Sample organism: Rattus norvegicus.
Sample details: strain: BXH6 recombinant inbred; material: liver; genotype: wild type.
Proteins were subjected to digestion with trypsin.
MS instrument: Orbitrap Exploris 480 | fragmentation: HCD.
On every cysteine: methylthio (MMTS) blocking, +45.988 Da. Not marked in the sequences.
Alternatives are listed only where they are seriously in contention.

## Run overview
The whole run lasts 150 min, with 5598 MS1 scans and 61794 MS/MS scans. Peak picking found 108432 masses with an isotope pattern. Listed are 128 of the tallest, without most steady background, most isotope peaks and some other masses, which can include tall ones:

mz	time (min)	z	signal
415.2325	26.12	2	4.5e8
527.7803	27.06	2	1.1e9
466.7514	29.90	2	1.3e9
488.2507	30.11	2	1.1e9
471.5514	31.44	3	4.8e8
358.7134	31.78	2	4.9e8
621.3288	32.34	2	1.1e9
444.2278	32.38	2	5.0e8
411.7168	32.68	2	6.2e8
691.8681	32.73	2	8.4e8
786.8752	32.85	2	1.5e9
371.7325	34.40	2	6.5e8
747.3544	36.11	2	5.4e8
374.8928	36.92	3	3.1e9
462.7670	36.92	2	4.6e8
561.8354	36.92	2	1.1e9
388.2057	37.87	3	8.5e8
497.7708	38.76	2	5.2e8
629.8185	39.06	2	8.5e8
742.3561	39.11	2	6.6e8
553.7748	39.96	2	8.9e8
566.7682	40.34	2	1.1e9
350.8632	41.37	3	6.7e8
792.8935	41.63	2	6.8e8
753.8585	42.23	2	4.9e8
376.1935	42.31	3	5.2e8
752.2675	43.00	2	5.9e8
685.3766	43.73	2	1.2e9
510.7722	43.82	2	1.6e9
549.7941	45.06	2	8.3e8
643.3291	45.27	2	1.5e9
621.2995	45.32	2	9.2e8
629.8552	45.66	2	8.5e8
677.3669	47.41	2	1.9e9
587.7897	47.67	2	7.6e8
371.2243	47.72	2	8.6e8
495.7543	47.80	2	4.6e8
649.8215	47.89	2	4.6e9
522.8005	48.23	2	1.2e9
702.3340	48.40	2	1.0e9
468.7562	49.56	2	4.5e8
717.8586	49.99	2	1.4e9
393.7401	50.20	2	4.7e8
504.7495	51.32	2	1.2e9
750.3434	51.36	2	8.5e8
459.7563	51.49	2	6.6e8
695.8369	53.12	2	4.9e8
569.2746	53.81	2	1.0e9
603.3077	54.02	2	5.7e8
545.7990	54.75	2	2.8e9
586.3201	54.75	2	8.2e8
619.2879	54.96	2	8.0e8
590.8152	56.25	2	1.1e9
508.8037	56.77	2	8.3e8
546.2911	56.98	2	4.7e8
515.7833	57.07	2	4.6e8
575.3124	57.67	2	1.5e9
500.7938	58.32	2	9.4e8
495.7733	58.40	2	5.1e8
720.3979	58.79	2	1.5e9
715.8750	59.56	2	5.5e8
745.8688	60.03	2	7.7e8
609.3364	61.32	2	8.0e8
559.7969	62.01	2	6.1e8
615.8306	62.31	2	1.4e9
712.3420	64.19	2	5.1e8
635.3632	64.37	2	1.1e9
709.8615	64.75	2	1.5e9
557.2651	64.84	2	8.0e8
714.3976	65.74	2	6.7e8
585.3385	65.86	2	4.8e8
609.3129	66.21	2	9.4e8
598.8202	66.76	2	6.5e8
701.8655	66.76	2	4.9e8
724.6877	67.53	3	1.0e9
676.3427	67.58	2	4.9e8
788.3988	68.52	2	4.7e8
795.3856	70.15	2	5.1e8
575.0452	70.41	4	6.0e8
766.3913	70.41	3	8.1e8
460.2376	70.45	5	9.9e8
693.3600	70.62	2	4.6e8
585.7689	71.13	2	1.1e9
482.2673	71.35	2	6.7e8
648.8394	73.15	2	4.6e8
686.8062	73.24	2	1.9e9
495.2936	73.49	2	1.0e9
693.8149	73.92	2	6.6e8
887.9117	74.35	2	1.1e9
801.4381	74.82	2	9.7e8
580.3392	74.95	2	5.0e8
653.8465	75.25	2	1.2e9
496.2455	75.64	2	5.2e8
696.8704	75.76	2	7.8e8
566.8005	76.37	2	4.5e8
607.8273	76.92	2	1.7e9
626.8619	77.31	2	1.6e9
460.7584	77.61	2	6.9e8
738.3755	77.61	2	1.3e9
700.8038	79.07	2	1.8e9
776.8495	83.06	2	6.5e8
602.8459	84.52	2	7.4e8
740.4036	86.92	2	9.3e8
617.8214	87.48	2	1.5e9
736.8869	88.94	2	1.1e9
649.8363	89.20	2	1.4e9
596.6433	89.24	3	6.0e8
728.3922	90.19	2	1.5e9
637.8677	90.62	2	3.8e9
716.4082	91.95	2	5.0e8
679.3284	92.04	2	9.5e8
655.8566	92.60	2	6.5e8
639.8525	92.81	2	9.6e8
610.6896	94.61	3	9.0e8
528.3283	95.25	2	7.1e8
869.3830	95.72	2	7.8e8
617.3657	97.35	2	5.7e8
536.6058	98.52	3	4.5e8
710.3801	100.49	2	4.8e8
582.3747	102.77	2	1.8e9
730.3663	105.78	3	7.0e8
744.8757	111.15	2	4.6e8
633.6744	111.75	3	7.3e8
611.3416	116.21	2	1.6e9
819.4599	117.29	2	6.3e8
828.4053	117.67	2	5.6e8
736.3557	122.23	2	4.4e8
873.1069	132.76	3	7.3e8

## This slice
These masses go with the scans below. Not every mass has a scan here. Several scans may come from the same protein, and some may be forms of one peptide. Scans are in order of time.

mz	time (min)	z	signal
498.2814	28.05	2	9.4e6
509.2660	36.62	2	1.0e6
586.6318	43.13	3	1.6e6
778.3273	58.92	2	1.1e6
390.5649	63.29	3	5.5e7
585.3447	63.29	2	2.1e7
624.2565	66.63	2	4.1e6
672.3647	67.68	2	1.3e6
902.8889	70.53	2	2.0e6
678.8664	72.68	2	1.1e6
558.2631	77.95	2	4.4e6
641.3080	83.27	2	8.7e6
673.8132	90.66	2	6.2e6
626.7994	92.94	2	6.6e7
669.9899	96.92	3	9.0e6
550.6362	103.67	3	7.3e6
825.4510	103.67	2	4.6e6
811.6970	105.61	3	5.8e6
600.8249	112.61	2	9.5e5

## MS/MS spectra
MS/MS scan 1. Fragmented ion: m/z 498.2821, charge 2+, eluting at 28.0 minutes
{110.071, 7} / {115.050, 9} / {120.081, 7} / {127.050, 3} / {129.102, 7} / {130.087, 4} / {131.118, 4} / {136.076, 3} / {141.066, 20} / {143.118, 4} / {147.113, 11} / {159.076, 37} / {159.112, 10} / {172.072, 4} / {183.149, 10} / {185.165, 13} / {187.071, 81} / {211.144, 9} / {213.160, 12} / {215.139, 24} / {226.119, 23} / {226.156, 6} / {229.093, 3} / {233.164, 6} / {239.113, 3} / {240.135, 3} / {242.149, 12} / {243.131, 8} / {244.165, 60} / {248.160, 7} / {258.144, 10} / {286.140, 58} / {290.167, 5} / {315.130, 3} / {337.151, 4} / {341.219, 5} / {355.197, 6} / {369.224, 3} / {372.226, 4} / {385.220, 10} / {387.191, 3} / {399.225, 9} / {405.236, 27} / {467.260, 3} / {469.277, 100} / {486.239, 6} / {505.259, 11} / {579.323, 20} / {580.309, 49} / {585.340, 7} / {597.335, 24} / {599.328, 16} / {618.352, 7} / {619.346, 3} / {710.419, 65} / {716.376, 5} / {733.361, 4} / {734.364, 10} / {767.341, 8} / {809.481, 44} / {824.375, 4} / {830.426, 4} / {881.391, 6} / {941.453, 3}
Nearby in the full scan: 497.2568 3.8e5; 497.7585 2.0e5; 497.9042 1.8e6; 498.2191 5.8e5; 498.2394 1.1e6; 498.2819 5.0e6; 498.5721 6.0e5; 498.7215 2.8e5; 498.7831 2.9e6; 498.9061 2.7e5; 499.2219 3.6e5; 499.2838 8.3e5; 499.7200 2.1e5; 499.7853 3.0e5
Leading candidate: GEVLQPQPK (prob. 0.99)
Protein: Catechol-O-methyltransferase domain containing 1 (Comtd1, A0A8I5ZME1)
Identified fragments: y4 = 469.28; b2 = 187.07; y6 = 710.42; y2 = 244.17; b3 = 286.14; y5-NH3 = 580.31; y7 = 809.48; a2 = 159.08; y5 = 597.34; internal QP = 226.12; internal VL-CO = 185.17; internal LQ = 242.15; internal VL = 213.16; y1 = 147.11; a3 = 258.14; b4 = 399.23; y1-H2O = 129.10; y2-H2O = 226.16; y3-NH3 = 355.20; internal VLQ = 341.22; y1-NH3 = 130.09; y3 = 372.23; internal LQPQ = 467.26

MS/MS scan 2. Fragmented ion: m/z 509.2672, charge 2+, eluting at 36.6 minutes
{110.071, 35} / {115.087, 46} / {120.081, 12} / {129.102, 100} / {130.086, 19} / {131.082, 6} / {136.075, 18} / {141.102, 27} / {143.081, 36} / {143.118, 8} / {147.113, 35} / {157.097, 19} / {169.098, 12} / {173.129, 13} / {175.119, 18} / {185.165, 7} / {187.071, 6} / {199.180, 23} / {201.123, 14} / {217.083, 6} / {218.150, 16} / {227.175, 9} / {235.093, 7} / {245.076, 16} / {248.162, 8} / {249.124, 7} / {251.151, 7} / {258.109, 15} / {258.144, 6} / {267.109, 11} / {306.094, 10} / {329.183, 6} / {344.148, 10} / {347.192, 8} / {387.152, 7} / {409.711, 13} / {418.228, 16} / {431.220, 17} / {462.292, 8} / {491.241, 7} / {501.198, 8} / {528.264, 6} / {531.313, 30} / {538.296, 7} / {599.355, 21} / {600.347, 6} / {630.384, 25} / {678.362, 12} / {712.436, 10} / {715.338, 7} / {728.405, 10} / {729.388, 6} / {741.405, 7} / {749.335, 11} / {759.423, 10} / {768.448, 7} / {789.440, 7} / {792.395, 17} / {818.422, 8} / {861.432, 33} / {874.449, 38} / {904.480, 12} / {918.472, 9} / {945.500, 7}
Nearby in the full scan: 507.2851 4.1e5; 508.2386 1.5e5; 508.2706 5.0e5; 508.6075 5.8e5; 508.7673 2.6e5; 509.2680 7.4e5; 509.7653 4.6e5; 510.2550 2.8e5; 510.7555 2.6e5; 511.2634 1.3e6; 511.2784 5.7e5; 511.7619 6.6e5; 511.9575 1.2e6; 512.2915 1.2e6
Leading candidate: GVCIHTLTK (prob. 0.95)
Protein: TBL1X/Y related 1 (Tbl1x, A0A0G2JY80)
Identified fragments: a2 = 129.10; immonium H = 110.07; y1 = 147.11; y7 = 861.43; y5 = 599.36; y1-NH3 = 130.09; b2 = 157.10; y7++ = 431.22; y6 = 712.44; b3 = 306.09; y4 = 462.29; internal CIHT = 501.20; y2 = 248.16
Probable co-eluting peptide: AADEVLAEAK, 2+, precursor 508.77. Ions: b2 = 143.08; y2 = 218.15; b3 = 258.11; y3 = 347.19; b4 = 387.15; y4 = 418.23; y5 = 531.31; y6 = 630.38; y7 = 759.42; y8 = 874.45

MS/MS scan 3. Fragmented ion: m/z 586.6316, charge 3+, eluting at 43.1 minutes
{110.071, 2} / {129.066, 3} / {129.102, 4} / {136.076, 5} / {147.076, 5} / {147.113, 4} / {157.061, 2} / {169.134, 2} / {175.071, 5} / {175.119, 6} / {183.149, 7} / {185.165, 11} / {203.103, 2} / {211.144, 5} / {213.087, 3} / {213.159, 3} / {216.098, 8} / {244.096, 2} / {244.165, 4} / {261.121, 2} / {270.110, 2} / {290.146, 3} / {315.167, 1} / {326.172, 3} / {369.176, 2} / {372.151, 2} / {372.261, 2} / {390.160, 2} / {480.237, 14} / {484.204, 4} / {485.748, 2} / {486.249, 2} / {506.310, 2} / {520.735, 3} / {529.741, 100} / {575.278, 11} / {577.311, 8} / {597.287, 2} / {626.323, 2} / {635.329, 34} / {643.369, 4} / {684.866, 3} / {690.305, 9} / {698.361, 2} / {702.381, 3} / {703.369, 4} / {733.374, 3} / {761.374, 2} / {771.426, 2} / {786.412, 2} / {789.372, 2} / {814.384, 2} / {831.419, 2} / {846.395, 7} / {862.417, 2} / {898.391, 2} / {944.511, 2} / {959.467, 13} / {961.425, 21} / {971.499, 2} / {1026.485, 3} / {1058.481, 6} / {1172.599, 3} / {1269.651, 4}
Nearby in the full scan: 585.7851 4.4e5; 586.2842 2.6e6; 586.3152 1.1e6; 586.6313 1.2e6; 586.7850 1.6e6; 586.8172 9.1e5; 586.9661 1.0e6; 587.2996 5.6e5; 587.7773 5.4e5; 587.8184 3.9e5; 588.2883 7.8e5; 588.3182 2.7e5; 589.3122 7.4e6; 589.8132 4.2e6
Leading candidate: SSSQVPPMLQDTDKPK (prob. 0.99)
Protein: Protein LYRIC (Mtdh, Q9Z1W6)
Identified fragments: y11++ = 635.33; a2 = 147.08; b2 = 175.07; y2 = 244.17; y11 = 1269.65; y1-H2O = 129.10; y1 = 147.11; y6 = 703.37; y10 = 1172.60; y12++ = 684.87; y7 = 831.42; y11-H2O++ = 626.32; y3 = 372.26; b3-H2O = 244.10; b2-H2O = 157.06; b8 = 814.38; y8 = 944.51; b4 = 390.16; b4-H2O = 372.15; internal SQV = 315.17

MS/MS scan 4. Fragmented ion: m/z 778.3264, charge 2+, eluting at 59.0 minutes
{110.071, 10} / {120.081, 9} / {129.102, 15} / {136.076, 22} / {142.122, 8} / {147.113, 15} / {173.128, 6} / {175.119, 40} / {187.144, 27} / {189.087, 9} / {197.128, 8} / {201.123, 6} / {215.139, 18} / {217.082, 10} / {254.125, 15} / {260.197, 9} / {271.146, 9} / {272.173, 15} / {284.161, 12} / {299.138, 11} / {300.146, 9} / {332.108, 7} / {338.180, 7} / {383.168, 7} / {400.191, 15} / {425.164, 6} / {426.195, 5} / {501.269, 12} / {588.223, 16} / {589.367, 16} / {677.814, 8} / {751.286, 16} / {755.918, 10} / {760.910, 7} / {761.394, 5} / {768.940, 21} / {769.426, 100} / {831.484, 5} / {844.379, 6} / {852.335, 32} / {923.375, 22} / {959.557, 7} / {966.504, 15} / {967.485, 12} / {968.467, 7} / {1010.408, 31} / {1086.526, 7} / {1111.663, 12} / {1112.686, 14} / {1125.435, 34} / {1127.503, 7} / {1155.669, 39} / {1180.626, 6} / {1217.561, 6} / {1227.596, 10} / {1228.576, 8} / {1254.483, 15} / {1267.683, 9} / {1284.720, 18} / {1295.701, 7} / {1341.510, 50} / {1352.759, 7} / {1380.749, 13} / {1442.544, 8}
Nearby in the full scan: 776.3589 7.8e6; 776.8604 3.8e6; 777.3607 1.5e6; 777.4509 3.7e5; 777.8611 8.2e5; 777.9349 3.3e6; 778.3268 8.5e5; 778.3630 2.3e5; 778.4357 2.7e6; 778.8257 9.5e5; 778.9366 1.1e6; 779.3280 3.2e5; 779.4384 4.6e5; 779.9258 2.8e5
Leading candidate: LTSEDSATYYCTR (prob. 0.99)
Protein: Ig-like domain-containing protein (A0ABK0LGP7)
Identified fragments: y11 = 1341.51; y1 = 175.12; y9 = 1125.44; y6 = 852.34; y8 = 1010.41; a2 = 187.14; immonium Y = 136.08; y7 = 923.38; b2 = 215.14; y5 = 751.29; y4 = 588.22; y10 = 1254.48; b3-H2O = 284.16; b2-H2O = 197.13; internal SED = 332.11; y3 = 425.16

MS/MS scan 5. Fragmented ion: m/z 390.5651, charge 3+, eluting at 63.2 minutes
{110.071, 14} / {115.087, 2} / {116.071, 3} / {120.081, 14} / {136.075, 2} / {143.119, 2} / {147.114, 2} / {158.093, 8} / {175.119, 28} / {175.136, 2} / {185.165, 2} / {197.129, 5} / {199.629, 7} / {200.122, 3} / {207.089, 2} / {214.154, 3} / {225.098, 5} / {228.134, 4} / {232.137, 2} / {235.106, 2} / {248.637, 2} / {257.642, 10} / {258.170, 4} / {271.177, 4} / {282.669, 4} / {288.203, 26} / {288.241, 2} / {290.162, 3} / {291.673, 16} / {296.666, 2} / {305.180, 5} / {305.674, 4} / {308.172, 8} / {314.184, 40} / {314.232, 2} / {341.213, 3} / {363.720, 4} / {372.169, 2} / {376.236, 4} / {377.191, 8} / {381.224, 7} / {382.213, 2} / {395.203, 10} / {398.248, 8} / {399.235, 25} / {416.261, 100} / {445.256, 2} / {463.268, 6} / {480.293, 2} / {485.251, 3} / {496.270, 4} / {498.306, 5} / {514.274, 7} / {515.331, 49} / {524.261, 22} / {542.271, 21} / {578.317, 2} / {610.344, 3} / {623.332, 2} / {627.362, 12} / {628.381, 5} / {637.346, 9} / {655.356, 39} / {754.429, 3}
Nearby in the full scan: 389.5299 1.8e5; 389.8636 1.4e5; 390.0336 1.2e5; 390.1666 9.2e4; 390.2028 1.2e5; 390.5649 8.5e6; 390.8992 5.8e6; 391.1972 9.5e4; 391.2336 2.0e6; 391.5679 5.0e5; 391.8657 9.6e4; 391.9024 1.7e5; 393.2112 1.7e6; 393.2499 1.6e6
Leading candidate: GLHSFLVQIR (prob. 0.99)
Protein: Peroxisomal acyl-coenzyme A oxidase 3 (Acox3, Q63448)
Identified fragments: y3 = 416.26; y4 = 515.33; b6 = 655.36; y1 = 175.12; y2 = 288.20; y3-NH3 = 399.24; b5-H2O = 524.26; b5 = 542.27; immonium H = 110.07; immonium F = 120.08; a6 = 627.36; b4 = 395.20; b6-H2O = 637.35; y1-NH3 = 158.09; b3 = 308.17; y3-H2O = 398.25; b4-H2O = 377.19; a5 = 514.27; y4-NH3 = 498.31; internal HS = 225.10; y2-NH3 = 271.18; y4++ = 258.17; internal VQ = 228.13; b3-H2O = 290.16; y3-NH3++ = 200.12; b7 = 754.43; internal LHSF = 485.25; a2 = 143.12; internal HS-H2O = 207.09; internal HSF = 372.17; internal SF = 235.11

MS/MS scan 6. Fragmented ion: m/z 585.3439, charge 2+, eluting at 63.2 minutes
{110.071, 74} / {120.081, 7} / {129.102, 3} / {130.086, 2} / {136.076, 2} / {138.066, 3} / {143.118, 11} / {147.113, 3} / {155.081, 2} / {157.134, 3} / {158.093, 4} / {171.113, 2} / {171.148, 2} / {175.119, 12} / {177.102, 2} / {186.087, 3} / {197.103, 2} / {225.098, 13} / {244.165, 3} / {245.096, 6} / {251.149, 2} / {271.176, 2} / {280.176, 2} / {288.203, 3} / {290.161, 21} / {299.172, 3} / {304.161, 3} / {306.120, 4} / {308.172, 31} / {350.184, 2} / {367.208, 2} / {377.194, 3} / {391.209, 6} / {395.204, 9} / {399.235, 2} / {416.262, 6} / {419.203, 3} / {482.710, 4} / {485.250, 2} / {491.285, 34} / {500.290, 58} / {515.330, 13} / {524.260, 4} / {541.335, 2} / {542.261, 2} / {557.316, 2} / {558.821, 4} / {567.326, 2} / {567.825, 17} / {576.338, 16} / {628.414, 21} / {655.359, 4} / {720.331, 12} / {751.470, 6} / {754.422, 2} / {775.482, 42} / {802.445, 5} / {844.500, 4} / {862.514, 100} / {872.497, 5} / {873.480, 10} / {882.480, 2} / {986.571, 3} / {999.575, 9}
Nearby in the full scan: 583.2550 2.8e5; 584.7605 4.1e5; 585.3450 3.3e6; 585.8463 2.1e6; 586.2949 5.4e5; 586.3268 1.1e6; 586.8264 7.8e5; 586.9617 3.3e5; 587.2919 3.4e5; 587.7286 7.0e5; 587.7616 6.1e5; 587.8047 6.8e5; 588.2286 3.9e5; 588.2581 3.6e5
The same neutral mass as scan 5, in a different charge state and at about the same time. The peaks in common include that scan's b3, b4, b6, b7, y1, y2, y3 and y4.
Leading candidate: GLHSFLVQIR (prob. 0.99)
Protein: Peroxisomal acyl-coenzyme A oxidase 3 (Acox3, Q63448)
Identified fragments: y7 = 862.51; immonium H = 110.07; y8++ = 500.29; y6 = 775.48; y8-H2O++ = 491.29; b3 = 308.17; y5 = 628.41; b3-H2O = 290.16; precursor-H2O++ = 576.34; internal HS = 225.10; y4 = 515.33; y1 = 175.12; a2 = 143.12; b4 = 395.20; y8 = 999.58; immonium F = 120.08; y3 = 416.26; y7-H2O = 844.50; b6 = 655.36; b5-H2O = 524.26; y1-NH3 = 158.09; b4-H2O = 377.19; y2 = 288.20; a3 = 280.18; y2-NH3 = 271.18; b7 = 754.42; b2 = 171.11; b8 = 882.48; internal LHSF = 485.25; a4 = 367.21; internal LH = 251.15; y3-NH3 = 399.24; internal HS-CO = 197.10

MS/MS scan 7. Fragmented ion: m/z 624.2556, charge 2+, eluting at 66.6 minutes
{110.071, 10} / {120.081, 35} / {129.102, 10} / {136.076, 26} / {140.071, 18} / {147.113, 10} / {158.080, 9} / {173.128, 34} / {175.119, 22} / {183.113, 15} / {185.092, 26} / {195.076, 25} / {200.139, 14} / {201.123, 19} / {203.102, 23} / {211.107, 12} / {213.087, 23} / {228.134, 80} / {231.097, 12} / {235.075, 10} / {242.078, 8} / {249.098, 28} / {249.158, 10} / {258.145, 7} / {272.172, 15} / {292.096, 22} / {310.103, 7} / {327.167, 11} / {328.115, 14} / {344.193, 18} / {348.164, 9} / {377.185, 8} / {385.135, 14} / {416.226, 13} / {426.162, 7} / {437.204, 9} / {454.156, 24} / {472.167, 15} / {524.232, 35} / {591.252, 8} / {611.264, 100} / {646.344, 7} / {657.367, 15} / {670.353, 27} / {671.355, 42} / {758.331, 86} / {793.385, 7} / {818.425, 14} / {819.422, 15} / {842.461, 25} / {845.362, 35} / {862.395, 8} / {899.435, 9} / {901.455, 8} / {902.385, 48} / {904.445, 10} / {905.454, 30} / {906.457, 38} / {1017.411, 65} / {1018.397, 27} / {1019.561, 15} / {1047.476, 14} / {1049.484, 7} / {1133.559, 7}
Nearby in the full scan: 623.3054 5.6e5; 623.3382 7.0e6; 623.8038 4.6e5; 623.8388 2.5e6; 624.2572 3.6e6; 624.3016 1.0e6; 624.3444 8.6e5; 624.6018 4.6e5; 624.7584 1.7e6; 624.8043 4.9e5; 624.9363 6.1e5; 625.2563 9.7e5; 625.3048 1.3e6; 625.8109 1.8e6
Leading candidate: ETDGSFSSCLR (prob. 0.99)
Protein: Solute carrier family 22 member 7 (Slc22a7, Q5RLM2)
Identified fragments: y5 = 611.26; y6 = 758.33; y9 = 1017.41; y8 = 902.39; y4 = 524.23; immonium F = 120.08; y7 = 845.36; a2 = 203.10; b2-H2O = 213.09; y1 = 175.12; b5-H2O = 472.17; b3-H2O = 328.12; b4-H2O = 385.14; b2 = 231.10

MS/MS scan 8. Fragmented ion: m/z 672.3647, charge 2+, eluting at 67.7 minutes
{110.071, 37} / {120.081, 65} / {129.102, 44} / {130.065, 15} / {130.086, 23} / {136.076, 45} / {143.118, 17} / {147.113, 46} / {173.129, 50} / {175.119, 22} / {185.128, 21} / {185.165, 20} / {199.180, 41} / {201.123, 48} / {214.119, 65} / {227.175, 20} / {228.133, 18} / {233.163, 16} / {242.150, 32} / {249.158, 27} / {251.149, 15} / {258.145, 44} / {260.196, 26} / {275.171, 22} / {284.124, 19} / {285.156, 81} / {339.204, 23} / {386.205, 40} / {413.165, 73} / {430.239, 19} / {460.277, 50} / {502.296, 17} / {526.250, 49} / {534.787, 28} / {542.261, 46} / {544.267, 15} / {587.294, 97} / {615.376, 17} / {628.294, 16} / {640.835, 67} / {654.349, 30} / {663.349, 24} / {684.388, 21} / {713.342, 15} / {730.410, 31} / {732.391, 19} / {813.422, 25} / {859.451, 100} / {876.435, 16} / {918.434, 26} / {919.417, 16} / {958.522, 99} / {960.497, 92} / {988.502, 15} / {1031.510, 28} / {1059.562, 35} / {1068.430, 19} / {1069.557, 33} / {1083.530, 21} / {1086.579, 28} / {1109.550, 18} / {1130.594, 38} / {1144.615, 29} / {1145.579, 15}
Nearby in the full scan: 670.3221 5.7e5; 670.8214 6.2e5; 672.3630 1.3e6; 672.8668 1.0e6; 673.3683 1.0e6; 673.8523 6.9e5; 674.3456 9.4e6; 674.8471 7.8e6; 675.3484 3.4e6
Leading candidate: SGLQVEDLNQLK (prob. 0.99)
Protein: tetrahydrofolate synthase (Fpgs, A0ABK0LTV5)
Identified fragments: y7 = 859.45; y8 = 958.52; y1 = 147.11; y1-H2O = 129.10; b3 = 258.15; b4 = 386.21; y9-NH3 = 1069.56; y6 = 730.41; y9-H2O++ = 534.79; y9 = 1086.58; y2 = 260.20; precursor-H2O++ = 663.35; y1-NH3 = 130.09; y5 = 615.38; y4 = 502.30

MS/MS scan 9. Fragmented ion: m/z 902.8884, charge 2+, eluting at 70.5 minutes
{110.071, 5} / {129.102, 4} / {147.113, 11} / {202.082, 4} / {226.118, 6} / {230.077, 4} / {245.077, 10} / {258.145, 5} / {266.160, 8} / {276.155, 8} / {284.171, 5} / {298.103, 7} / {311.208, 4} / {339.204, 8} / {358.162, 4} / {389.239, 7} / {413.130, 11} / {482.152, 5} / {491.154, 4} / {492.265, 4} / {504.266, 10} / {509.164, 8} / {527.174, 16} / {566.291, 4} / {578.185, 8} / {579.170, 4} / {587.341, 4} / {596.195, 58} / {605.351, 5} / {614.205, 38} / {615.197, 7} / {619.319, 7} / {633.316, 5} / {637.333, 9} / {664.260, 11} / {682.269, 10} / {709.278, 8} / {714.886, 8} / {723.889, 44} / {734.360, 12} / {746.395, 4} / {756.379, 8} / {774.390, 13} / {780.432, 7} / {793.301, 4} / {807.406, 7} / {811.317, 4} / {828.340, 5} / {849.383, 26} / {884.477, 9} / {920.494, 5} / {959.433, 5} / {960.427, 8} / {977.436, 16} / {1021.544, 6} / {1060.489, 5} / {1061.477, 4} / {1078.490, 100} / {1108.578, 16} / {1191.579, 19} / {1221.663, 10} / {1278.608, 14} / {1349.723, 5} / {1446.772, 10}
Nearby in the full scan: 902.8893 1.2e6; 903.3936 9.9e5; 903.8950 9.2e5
Leading candidate: [Gln->pyro-Glu]-QGEDNSITQDTEDLEK (prob. 0.99)
Protein: Protein LYRIC (Mtdh, Q9Z1W6)
Identified fragments: y9 = 1078.49; b6-H2O = 596.20; b6 = 614.21; y7 = 849.38; y10 = 1191.58; y8 = 977.44; b5 = 527.17; y11 = 1278.61; y6 = 734.36; y1 = 147.11; b4 = 413.13; internal ED = 245.08; y4 = 504.27; b5-H2O = 509.16; y2 = 276.16; b7-H2O = 709.28; y3 = 389.24; b3 = 298.10; y9-H2O = 1060.49; b8 = 828.34; y8-H2O = 959.43; y2-H2O = 258.15; b8-NH3 = 811.32; y1-H2O = 129.10; internal NS = 202.08; internal DN = 230.08; internal EDL = 358.16

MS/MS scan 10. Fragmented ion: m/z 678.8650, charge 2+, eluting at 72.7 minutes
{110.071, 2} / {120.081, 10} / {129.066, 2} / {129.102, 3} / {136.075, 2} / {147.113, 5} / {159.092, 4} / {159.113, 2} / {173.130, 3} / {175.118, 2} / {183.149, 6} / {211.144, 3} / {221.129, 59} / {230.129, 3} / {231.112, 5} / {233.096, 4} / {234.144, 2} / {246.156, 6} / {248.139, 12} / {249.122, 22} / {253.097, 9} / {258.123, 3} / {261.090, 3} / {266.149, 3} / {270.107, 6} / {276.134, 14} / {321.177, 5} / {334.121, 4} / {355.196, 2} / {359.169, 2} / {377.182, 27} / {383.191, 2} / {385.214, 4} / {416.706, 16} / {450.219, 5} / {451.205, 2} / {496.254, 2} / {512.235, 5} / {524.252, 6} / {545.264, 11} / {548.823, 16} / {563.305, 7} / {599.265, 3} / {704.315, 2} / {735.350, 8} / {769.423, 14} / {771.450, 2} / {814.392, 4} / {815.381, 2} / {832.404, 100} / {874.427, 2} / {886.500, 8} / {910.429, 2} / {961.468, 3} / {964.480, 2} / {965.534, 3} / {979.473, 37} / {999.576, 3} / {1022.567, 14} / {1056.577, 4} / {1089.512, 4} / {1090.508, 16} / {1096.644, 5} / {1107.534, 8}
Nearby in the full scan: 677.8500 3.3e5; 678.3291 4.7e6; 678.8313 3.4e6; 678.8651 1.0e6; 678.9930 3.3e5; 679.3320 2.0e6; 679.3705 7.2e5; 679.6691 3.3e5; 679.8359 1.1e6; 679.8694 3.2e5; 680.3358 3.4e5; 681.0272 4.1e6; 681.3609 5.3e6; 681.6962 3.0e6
Leading candidate: no peptide assigned
A peptide near this m/z would explain some peaks: TFQFPGDIESSK, 2+, precursor 678.33. Ions: y1 = 147.11; y2 = 234.14; b2 = 249.12; y3 = 321.18; b3 = 377.18; y4 = 450.22; b4 = 524.25; y5 = 563.31; y7 = 735.35; y8 = 832.40; y9 = 979.47; y10 = 1107.53

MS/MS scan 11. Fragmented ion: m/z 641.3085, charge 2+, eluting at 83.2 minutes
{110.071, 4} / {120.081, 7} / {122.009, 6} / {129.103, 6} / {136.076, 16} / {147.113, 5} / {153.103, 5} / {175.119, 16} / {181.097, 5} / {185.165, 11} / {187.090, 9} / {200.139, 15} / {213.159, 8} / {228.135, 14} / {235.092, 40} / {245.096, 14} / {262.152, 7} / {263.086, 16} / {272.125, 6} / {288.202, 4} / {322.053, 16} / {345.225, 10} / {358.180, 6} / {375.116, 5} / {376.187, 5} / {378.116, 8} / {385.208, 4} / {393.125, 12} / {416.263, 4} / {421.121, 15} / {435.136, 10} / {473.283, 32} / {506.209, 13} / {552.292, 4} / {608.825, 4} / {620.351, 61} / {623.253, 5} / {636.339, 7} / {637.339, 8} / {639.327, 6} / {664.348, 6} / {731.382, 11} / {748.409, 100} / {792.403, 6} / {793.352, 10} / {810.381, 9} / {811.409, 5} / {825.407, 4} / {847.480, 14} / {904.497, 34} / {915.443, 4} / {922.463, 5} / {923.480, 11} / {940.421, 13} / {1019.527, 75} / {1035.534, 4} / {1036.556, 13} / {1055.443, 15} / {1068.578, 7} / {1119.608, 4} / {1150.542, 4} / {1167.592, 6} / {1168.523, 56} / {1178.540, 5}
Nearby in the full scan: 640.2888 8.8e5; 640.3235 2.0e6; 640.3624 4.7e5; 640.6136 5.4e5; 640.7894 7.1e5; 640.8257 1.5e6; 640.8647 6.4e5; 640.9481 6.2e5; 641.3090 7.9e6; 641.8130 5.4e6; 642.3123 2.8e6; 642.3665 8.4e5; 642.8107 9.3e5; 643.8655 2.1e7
Leading candidate: ICDGVQFGAGIR (prob. 0.99)
Protein: Sorting and assembly machinery component 50 homolog (Samm50, Q6AXV4)
Identified fragments: y7 = 748.41; y10 = 1019.53; y6 = 620.35; y11 = 1168.52; a2 = 235.09; y9 = 904.50; y5 = 473.28; y1 = 175.12; b2 = 263.09; internal CDG = 322.05; internal CDGV = 421.12; internal VQ-CO = 200.14; internal VQ = 228.14; y8 = 847.48; y7-NH3 = 731.38; y3 = 345.23; b4 = 435.14; b3 = 378.12; immonium F = 120.08; internal DGV = 272.13; y4 = 416.26; y2 = 288.20

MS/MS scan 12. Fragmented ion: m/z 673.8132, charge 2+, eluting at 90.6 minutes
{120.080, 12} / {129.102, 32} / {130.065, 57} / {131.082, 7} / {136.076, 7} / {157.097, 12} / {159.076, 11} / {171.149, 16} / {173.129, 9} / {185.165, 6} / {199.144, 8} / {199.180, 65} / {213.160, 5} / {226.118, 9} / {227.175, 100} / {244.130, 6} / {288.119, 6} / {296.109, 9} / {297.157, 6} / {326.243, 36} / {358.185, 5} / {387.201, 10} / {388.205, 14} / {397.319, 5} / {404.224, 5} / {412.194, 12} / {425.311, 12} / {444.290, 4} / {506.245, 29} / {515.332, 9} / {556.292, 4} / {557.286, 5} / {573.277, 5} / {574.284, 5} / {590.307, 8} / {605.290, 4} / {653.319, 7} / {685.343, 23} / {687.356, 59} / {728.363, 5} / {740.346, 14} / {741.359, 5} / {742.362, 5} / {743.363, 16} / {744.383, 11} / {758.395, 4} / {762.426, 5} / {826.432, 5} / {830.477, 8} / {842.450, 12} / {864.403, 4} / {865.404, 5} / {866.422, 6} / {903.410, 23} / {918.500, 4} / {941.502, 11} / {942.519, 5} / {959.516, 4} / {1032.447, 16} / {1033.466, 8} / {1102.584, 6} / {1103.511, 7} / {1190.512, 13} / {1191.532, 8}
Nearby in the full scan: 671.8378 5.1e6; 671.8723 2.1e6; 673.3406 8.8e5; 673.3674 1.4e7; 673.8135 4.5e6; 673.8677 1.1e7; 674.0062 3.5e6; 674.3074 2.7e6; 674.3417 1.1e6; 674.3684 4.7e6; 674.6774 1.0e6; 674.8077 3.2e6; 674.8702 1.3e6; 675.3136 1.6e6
Leading candidate: GVSAEYSFPLCK (prob. 0.99)
Protein: Sorting and assembly machinery component 50 homolog (Samm50, Q6AXV4)
Identified fragments: a2 = 129.10; y4 = 506.25; y7 = 903.41; y8 = 1032.45; y6 = 740.35; y10 = 1190.51; b2 = 157.10; immonium F = 120.08; y2 = 296.11; b3-H2O = 226.12; y5 = 653.32; immonium Y = 136.08; internal SAE = 288.12; b4-H2O = 297.16; b3 = 244.13
Probable co-eluting peptide: TVQDALSSMQESDIAVVAR, 3+, precursor 674.01. Ions: y4 = 444.29; y5 = 515.33; y8 = 830.48; y9 = 959.52

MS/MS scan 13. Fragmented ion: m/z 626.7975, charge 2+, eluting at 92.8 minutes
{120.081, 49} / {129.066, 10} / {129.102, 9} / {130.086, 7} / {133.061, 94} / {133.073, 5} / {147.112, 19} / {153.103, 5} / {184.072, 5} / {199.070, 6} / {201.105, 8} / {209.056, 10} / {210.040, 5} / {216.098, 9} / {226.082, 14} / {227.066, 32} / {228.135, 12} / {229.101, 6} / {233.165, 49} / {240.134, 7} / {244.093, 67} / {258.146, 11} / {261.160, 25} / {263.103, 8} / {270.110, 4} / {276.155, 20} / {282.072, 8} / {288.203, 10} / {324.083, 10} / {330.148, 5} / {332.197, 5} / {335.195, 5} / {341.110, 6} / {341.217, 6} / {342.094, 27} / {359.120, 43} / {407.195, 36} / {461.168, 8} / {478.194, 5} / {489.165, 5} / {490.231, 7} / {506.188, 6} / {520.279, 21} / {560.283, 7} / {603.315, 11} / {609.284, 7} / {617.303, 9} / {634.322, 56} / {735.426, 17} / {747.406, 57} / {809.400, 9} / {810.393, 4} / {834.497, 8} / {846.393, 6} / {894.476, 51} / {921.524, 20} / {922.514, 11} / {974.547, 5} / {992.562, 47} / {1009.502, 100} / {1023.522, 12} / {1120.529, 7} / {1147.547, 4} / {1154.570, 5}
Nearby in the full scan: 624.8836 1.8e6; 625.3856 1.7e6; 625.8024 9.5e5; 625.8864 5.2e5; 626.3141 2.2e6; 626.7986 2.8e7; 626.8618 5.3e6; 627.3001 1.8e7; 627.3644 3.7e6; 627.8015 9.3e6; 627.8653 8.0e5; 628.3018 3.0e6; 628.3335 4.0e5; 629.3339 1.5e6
Leading candidate: DQDFLNLMEK (prob. 0.99)
Protein: Cytochrome P450 2C6 (Cyp2c6, P05178)
Identified fragments: y8 = 1009.50; b2 = 244.09; y6 = 747.41; y5 = 634.32; y7 = 894.48; internal FL-CO = 233.17; immonium F = 120.08; b3 = 359.12; y3 = 407.20; b2-NH3 = 227.07; b3-NH3 = 342.09; internal FL = 261.16; y4 = 520.28; y2 = 276.16; y1 = 147.11; b2-H2O = 226.08; internal LN = 228.14; y2-H2O = 258.15; y1-H2O = 129.10; a2 = 216.10; internal DF = 263.10; y9-NH3 = 1120.53; y1-NH3 = 130.09; y9-H2O++ = 560.28; internal DFLN = 490.23; internal LNL = 341.22; b7 = 846.39; b3-H2O = 341.11; b4 = 506.19; a4 = 478.19; b4-NH3 = 489.17

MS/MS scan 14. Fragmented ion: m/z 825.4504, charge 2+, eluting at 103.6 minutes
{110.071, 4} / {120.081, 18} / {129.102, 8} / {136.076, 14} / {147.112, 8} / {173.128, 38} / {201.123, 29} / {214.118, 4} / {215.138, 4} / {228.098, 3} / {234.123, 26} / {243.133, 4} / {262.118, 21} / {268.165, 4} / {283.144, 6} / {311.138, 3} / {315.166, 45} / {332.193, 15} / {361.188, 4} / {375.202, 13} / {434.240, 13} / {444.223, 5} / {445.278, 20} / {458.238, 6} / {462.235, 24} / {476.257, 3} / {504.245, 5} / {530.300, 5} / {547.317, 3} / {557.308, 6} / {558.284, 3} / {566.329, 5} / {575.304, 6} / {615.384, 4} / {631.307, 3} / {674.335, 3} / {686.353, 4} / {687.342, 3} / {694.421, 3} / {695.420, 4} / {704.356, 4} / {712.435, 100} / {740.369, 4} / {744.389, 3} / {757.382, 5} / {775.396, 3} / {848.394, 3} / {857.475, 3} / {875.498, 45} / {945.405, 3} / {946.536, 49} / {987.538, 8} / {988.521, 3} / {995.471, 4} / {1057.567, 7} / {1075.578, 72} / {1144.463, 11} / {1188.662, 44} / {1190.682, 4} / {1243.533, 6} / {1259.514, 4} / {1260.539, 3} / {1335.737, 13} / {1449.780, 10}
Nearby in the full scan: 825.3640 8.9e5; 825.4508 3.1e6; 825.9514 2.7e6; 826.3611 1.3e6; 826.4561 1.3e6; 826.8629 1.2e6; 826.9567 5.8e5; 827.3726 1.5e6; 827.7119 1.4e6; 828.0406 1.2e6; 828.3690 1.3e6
Leading candidate: TVNFLEAYPGILGQK (prob. 0.99)
Protein: Peroxisomal acyl-coenzyme A oxidase 3 (Acox3, Q63448)
Identified fragments: y7 = 712.44; y10 = 1075.58; y9 = 946.54; b3 = 315.17; y8 = 875.50; y11 = 1188.66; a2 = 173.13; b2 = 201.12; b4 = 462.24; y4 = 445.28; immonium F = 120.08; y3 = 332.19; immonium Y = 136.08; internal NFL = 375.20; a4 = 434.24; y12 = 1335.74; y13 = 1449.78; y1 = 147.11; y1-H2O = 129.10; y10-H2O = 1057.57; b5-H2O = 557.31; internal NFLE = 504.25; b4-H2O = 444.22; internal PGILGQ = 566.33; b7-H2O = 757.38; y6 = 615.38; internal PGI = 268.17; internal VNF = 361.19; b6-H2O = 686.35; internal LE = 243.13; internal VN = 214.12; b6 = 704.36; internal LE-CO = 215.14; b7 = 775.40
Probable co-eluting peptide: GFGFVCFSSPEEATK, 2+, precursor 826.36. Ions: b3 = 262.12; y6 = 674.34; y8 = 848.39; y9 = 995.47; y10 = 1144.46; y11 = 1243.53

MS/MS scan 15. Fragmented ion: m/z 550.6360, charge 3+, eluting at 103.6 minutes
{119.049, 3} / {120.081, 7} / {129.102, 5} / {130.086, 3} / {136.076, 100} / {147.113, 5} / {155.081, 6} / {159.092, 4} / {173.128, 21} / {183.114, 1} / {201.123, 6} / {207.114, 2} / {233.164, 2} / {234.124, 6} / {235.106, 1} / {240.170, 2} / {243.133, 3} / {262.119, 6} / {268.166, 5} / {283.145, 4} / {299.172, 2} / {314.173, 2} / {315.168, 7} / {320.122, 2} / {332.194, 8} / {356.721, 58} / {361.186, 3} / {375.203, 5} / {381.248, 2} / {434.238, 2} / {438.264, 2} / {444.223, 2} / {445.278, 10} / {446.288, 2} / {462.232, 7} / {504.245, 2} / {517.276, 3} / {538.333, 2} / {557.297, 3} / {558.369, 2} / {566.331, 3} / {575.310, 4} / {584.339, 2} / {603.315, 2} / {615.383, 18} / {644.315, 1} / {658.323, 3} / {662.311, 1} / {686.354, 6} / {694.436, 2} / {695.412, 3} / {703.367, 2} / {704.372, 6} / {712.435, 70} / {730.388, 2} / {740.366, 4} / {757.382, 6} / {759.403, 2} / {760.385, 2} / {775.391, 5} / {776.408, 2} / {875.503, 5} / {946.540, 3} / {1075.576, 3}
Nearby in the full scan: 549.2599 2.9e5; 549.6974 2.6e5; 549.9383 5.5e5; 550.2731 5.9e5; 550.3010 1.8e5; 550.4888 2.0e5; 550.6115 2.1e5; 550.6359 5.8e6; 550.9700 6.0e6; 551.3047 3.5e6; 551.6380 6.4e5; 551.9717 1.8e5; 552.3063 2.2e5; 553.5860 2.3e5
The same neutral mass as scan 14, at another charge and at about the same time. The peaks in common include that scan's y1, y3, y4, y6, y7, y8, y9 and y10.
Leading candidate: TVNFLEAYPGILGQK (prob. 0.99)
Protein: Peroxisomal acyl-coenzyme A oxidase 3 (Acox3, Q63448)
Identified fragments: immonium Y = 136.08; y7 = 712.44; y7++ = 356.72; a2 = 173.13; y6 = 615.38; y4 = 445.28; y3 = 332.19; immonium F = 120.08; b3 = 315.17; b4 = 462.23; internal PG = 155.08; b6-H2O = 686.35; internal NF-CO = 234.12; b7-H2O = 757.38; b2 = 201.12; b6 = 704.37; internal NF = 262.12; b7 = 775.39; internal PGI = 268.17; internal NFL = 375.20; y1 = 147.11; y8 = 875.50; y1-H2O = 129.10; b5 = 575.31; y9 = 946.54; internal PGILGQ = 566.33; y10 = 1075.58; y7-NH3 = 695.41; internal VNF = 361.19; y1-NH3 = 130.09; internal LE = 243.13; internal AY-CO = 207.11; internal NFLE = 504.25; internal PGIL = 381.25; y5 = 558.37; internal LEA = 314.17; a4 = 434.24; internal LGQ = 299.17; b4-H2O = 444.22; b2-H2O = 183.11; internal AY = 235.11

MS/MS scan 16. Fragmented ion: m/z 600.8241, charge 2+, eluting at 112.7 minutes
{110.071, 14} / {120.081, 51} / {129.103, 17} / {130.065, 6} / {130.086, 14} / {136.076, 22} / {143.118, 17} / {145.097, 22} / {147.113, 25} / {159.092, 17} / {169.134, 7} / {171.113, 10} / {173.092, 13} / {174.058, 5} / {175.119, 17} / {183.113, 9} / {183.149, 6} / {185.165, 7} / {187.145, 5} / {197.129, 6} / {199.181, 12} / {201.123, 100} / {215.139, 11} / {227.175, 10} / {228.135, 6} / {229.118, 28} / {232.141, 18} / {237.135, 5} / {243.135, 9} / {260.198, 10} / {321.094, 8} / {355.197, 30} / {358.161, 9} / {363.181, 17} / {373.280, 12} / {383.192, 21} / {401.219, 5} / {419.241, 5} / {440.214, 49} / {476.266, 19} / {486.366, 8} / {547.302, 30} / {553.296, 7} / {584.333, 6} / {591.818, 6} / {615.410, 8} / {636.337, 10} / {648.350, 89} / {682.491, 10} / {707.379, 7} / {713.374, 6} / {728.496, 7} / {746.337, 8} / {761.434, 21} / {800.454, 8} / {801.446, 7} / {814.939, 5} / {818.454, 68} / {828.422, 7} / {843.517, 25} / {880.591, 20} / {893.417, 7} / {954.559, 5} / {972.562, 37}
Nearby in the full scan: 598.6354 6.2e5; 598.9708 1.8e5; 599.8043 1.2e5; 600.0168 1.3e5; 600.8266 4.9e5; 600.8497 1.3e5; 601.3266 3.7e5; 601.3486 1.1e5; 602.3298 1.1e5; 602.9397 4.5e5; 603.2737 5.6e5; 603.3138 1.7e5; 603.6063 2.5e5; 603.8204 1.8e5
Leading candidate: [Gln->pyro-Glu]-QTGLGLTALMGR (prob. 0.99)
Protein: Solute carrier family 22 member 7 (Slc22a7, Q5RLM2)
Identified fragments: y6 = 648.35; y8 = 818.45; b5 = 440.21; y5 = 547.30; a4 = 355.20; b4 = 383.19; y7 = 761.43; y4 = 476.27; y2 = 232.14; y1 = 175.12; y3 = 363.18; b7-H2O = 636.34; b6 = 553.30; b8-H2O = 707.38; precursor-H2O++ = 591.82; internal GLG = 228.14; y8-NH3++ = 401.22

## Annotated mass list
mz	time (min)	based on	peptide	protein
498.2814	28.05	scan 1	GEVLQPQPK	Comtd1
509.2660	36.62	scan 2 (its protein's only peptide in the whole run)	GVCIHTLTK	Tbl1x (rests on one peptide)
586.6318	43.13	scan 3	SSSQVPPMLQDTDKPK	Mtdh
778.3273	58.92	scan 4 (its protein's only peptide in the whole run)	LTSEDSATYYCTR	Ig-like domain-containing protein (A0ABK0LGP7) (rests on one peptide)
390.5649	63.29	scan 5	GLHSFLVQIR	Acox3
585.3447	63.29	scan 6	GLHSFLVQIR	Acox3
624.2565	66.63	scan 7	ETDGSFSSCLR	Slc22a7
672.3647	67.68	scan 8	SGLQVEDLNQLK	Fpgs
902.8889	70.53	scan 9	[Gln->pyro-Glu]-QGEDNSITQDTEDLEK	Mtdh
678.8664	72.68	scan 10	unlabelled	-
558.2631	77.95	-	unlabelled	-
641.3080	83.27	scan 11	ICDGVQFGAGIR	Samm50
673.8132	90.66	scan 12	GVSAEYSFPLCK	Samm50
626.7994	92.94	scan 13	DQDFLNLMEK	Cyp2c6
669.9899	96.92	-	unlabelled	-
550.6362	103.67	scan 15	TVNFLEAYPGILGQK	Acox3
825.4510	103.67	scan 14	TVNFLEAYPGILGQK	Acox3
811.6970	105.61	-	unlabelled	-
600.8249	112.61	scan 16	[Gln->pyro-Glu]-QTGLGLTALMGR	Slc22a7

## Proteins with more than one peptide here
- Scans 3 and 9: 2 peptides of Protein LYRIC (Mtdh, Q9Z1W6). These scans cover residues 451-466 and 531-546 of its 581 residues.
- Scans 5, 6, 14 and 15: 2 peptides of Peroxisomal acyl-coenzyme A oxidase 3 (Acox3, Q63448). These scans cover residues 222-231 and 485-499 of its 700 residues.
- Scans 7 and 16: 2 peptides of Solute carrier family 22 member 7 (Slc22a7, Q5RLM2). These scans cover residues 72-82 and 461-472 of its 535 residues.
- Scans 11 and 12: 2 peptides of Sorting and assembly machinery component 50 homolog (Samm50, Q6AXV4). These scans cover residues 210-221 and 456-467 of its 469 residues.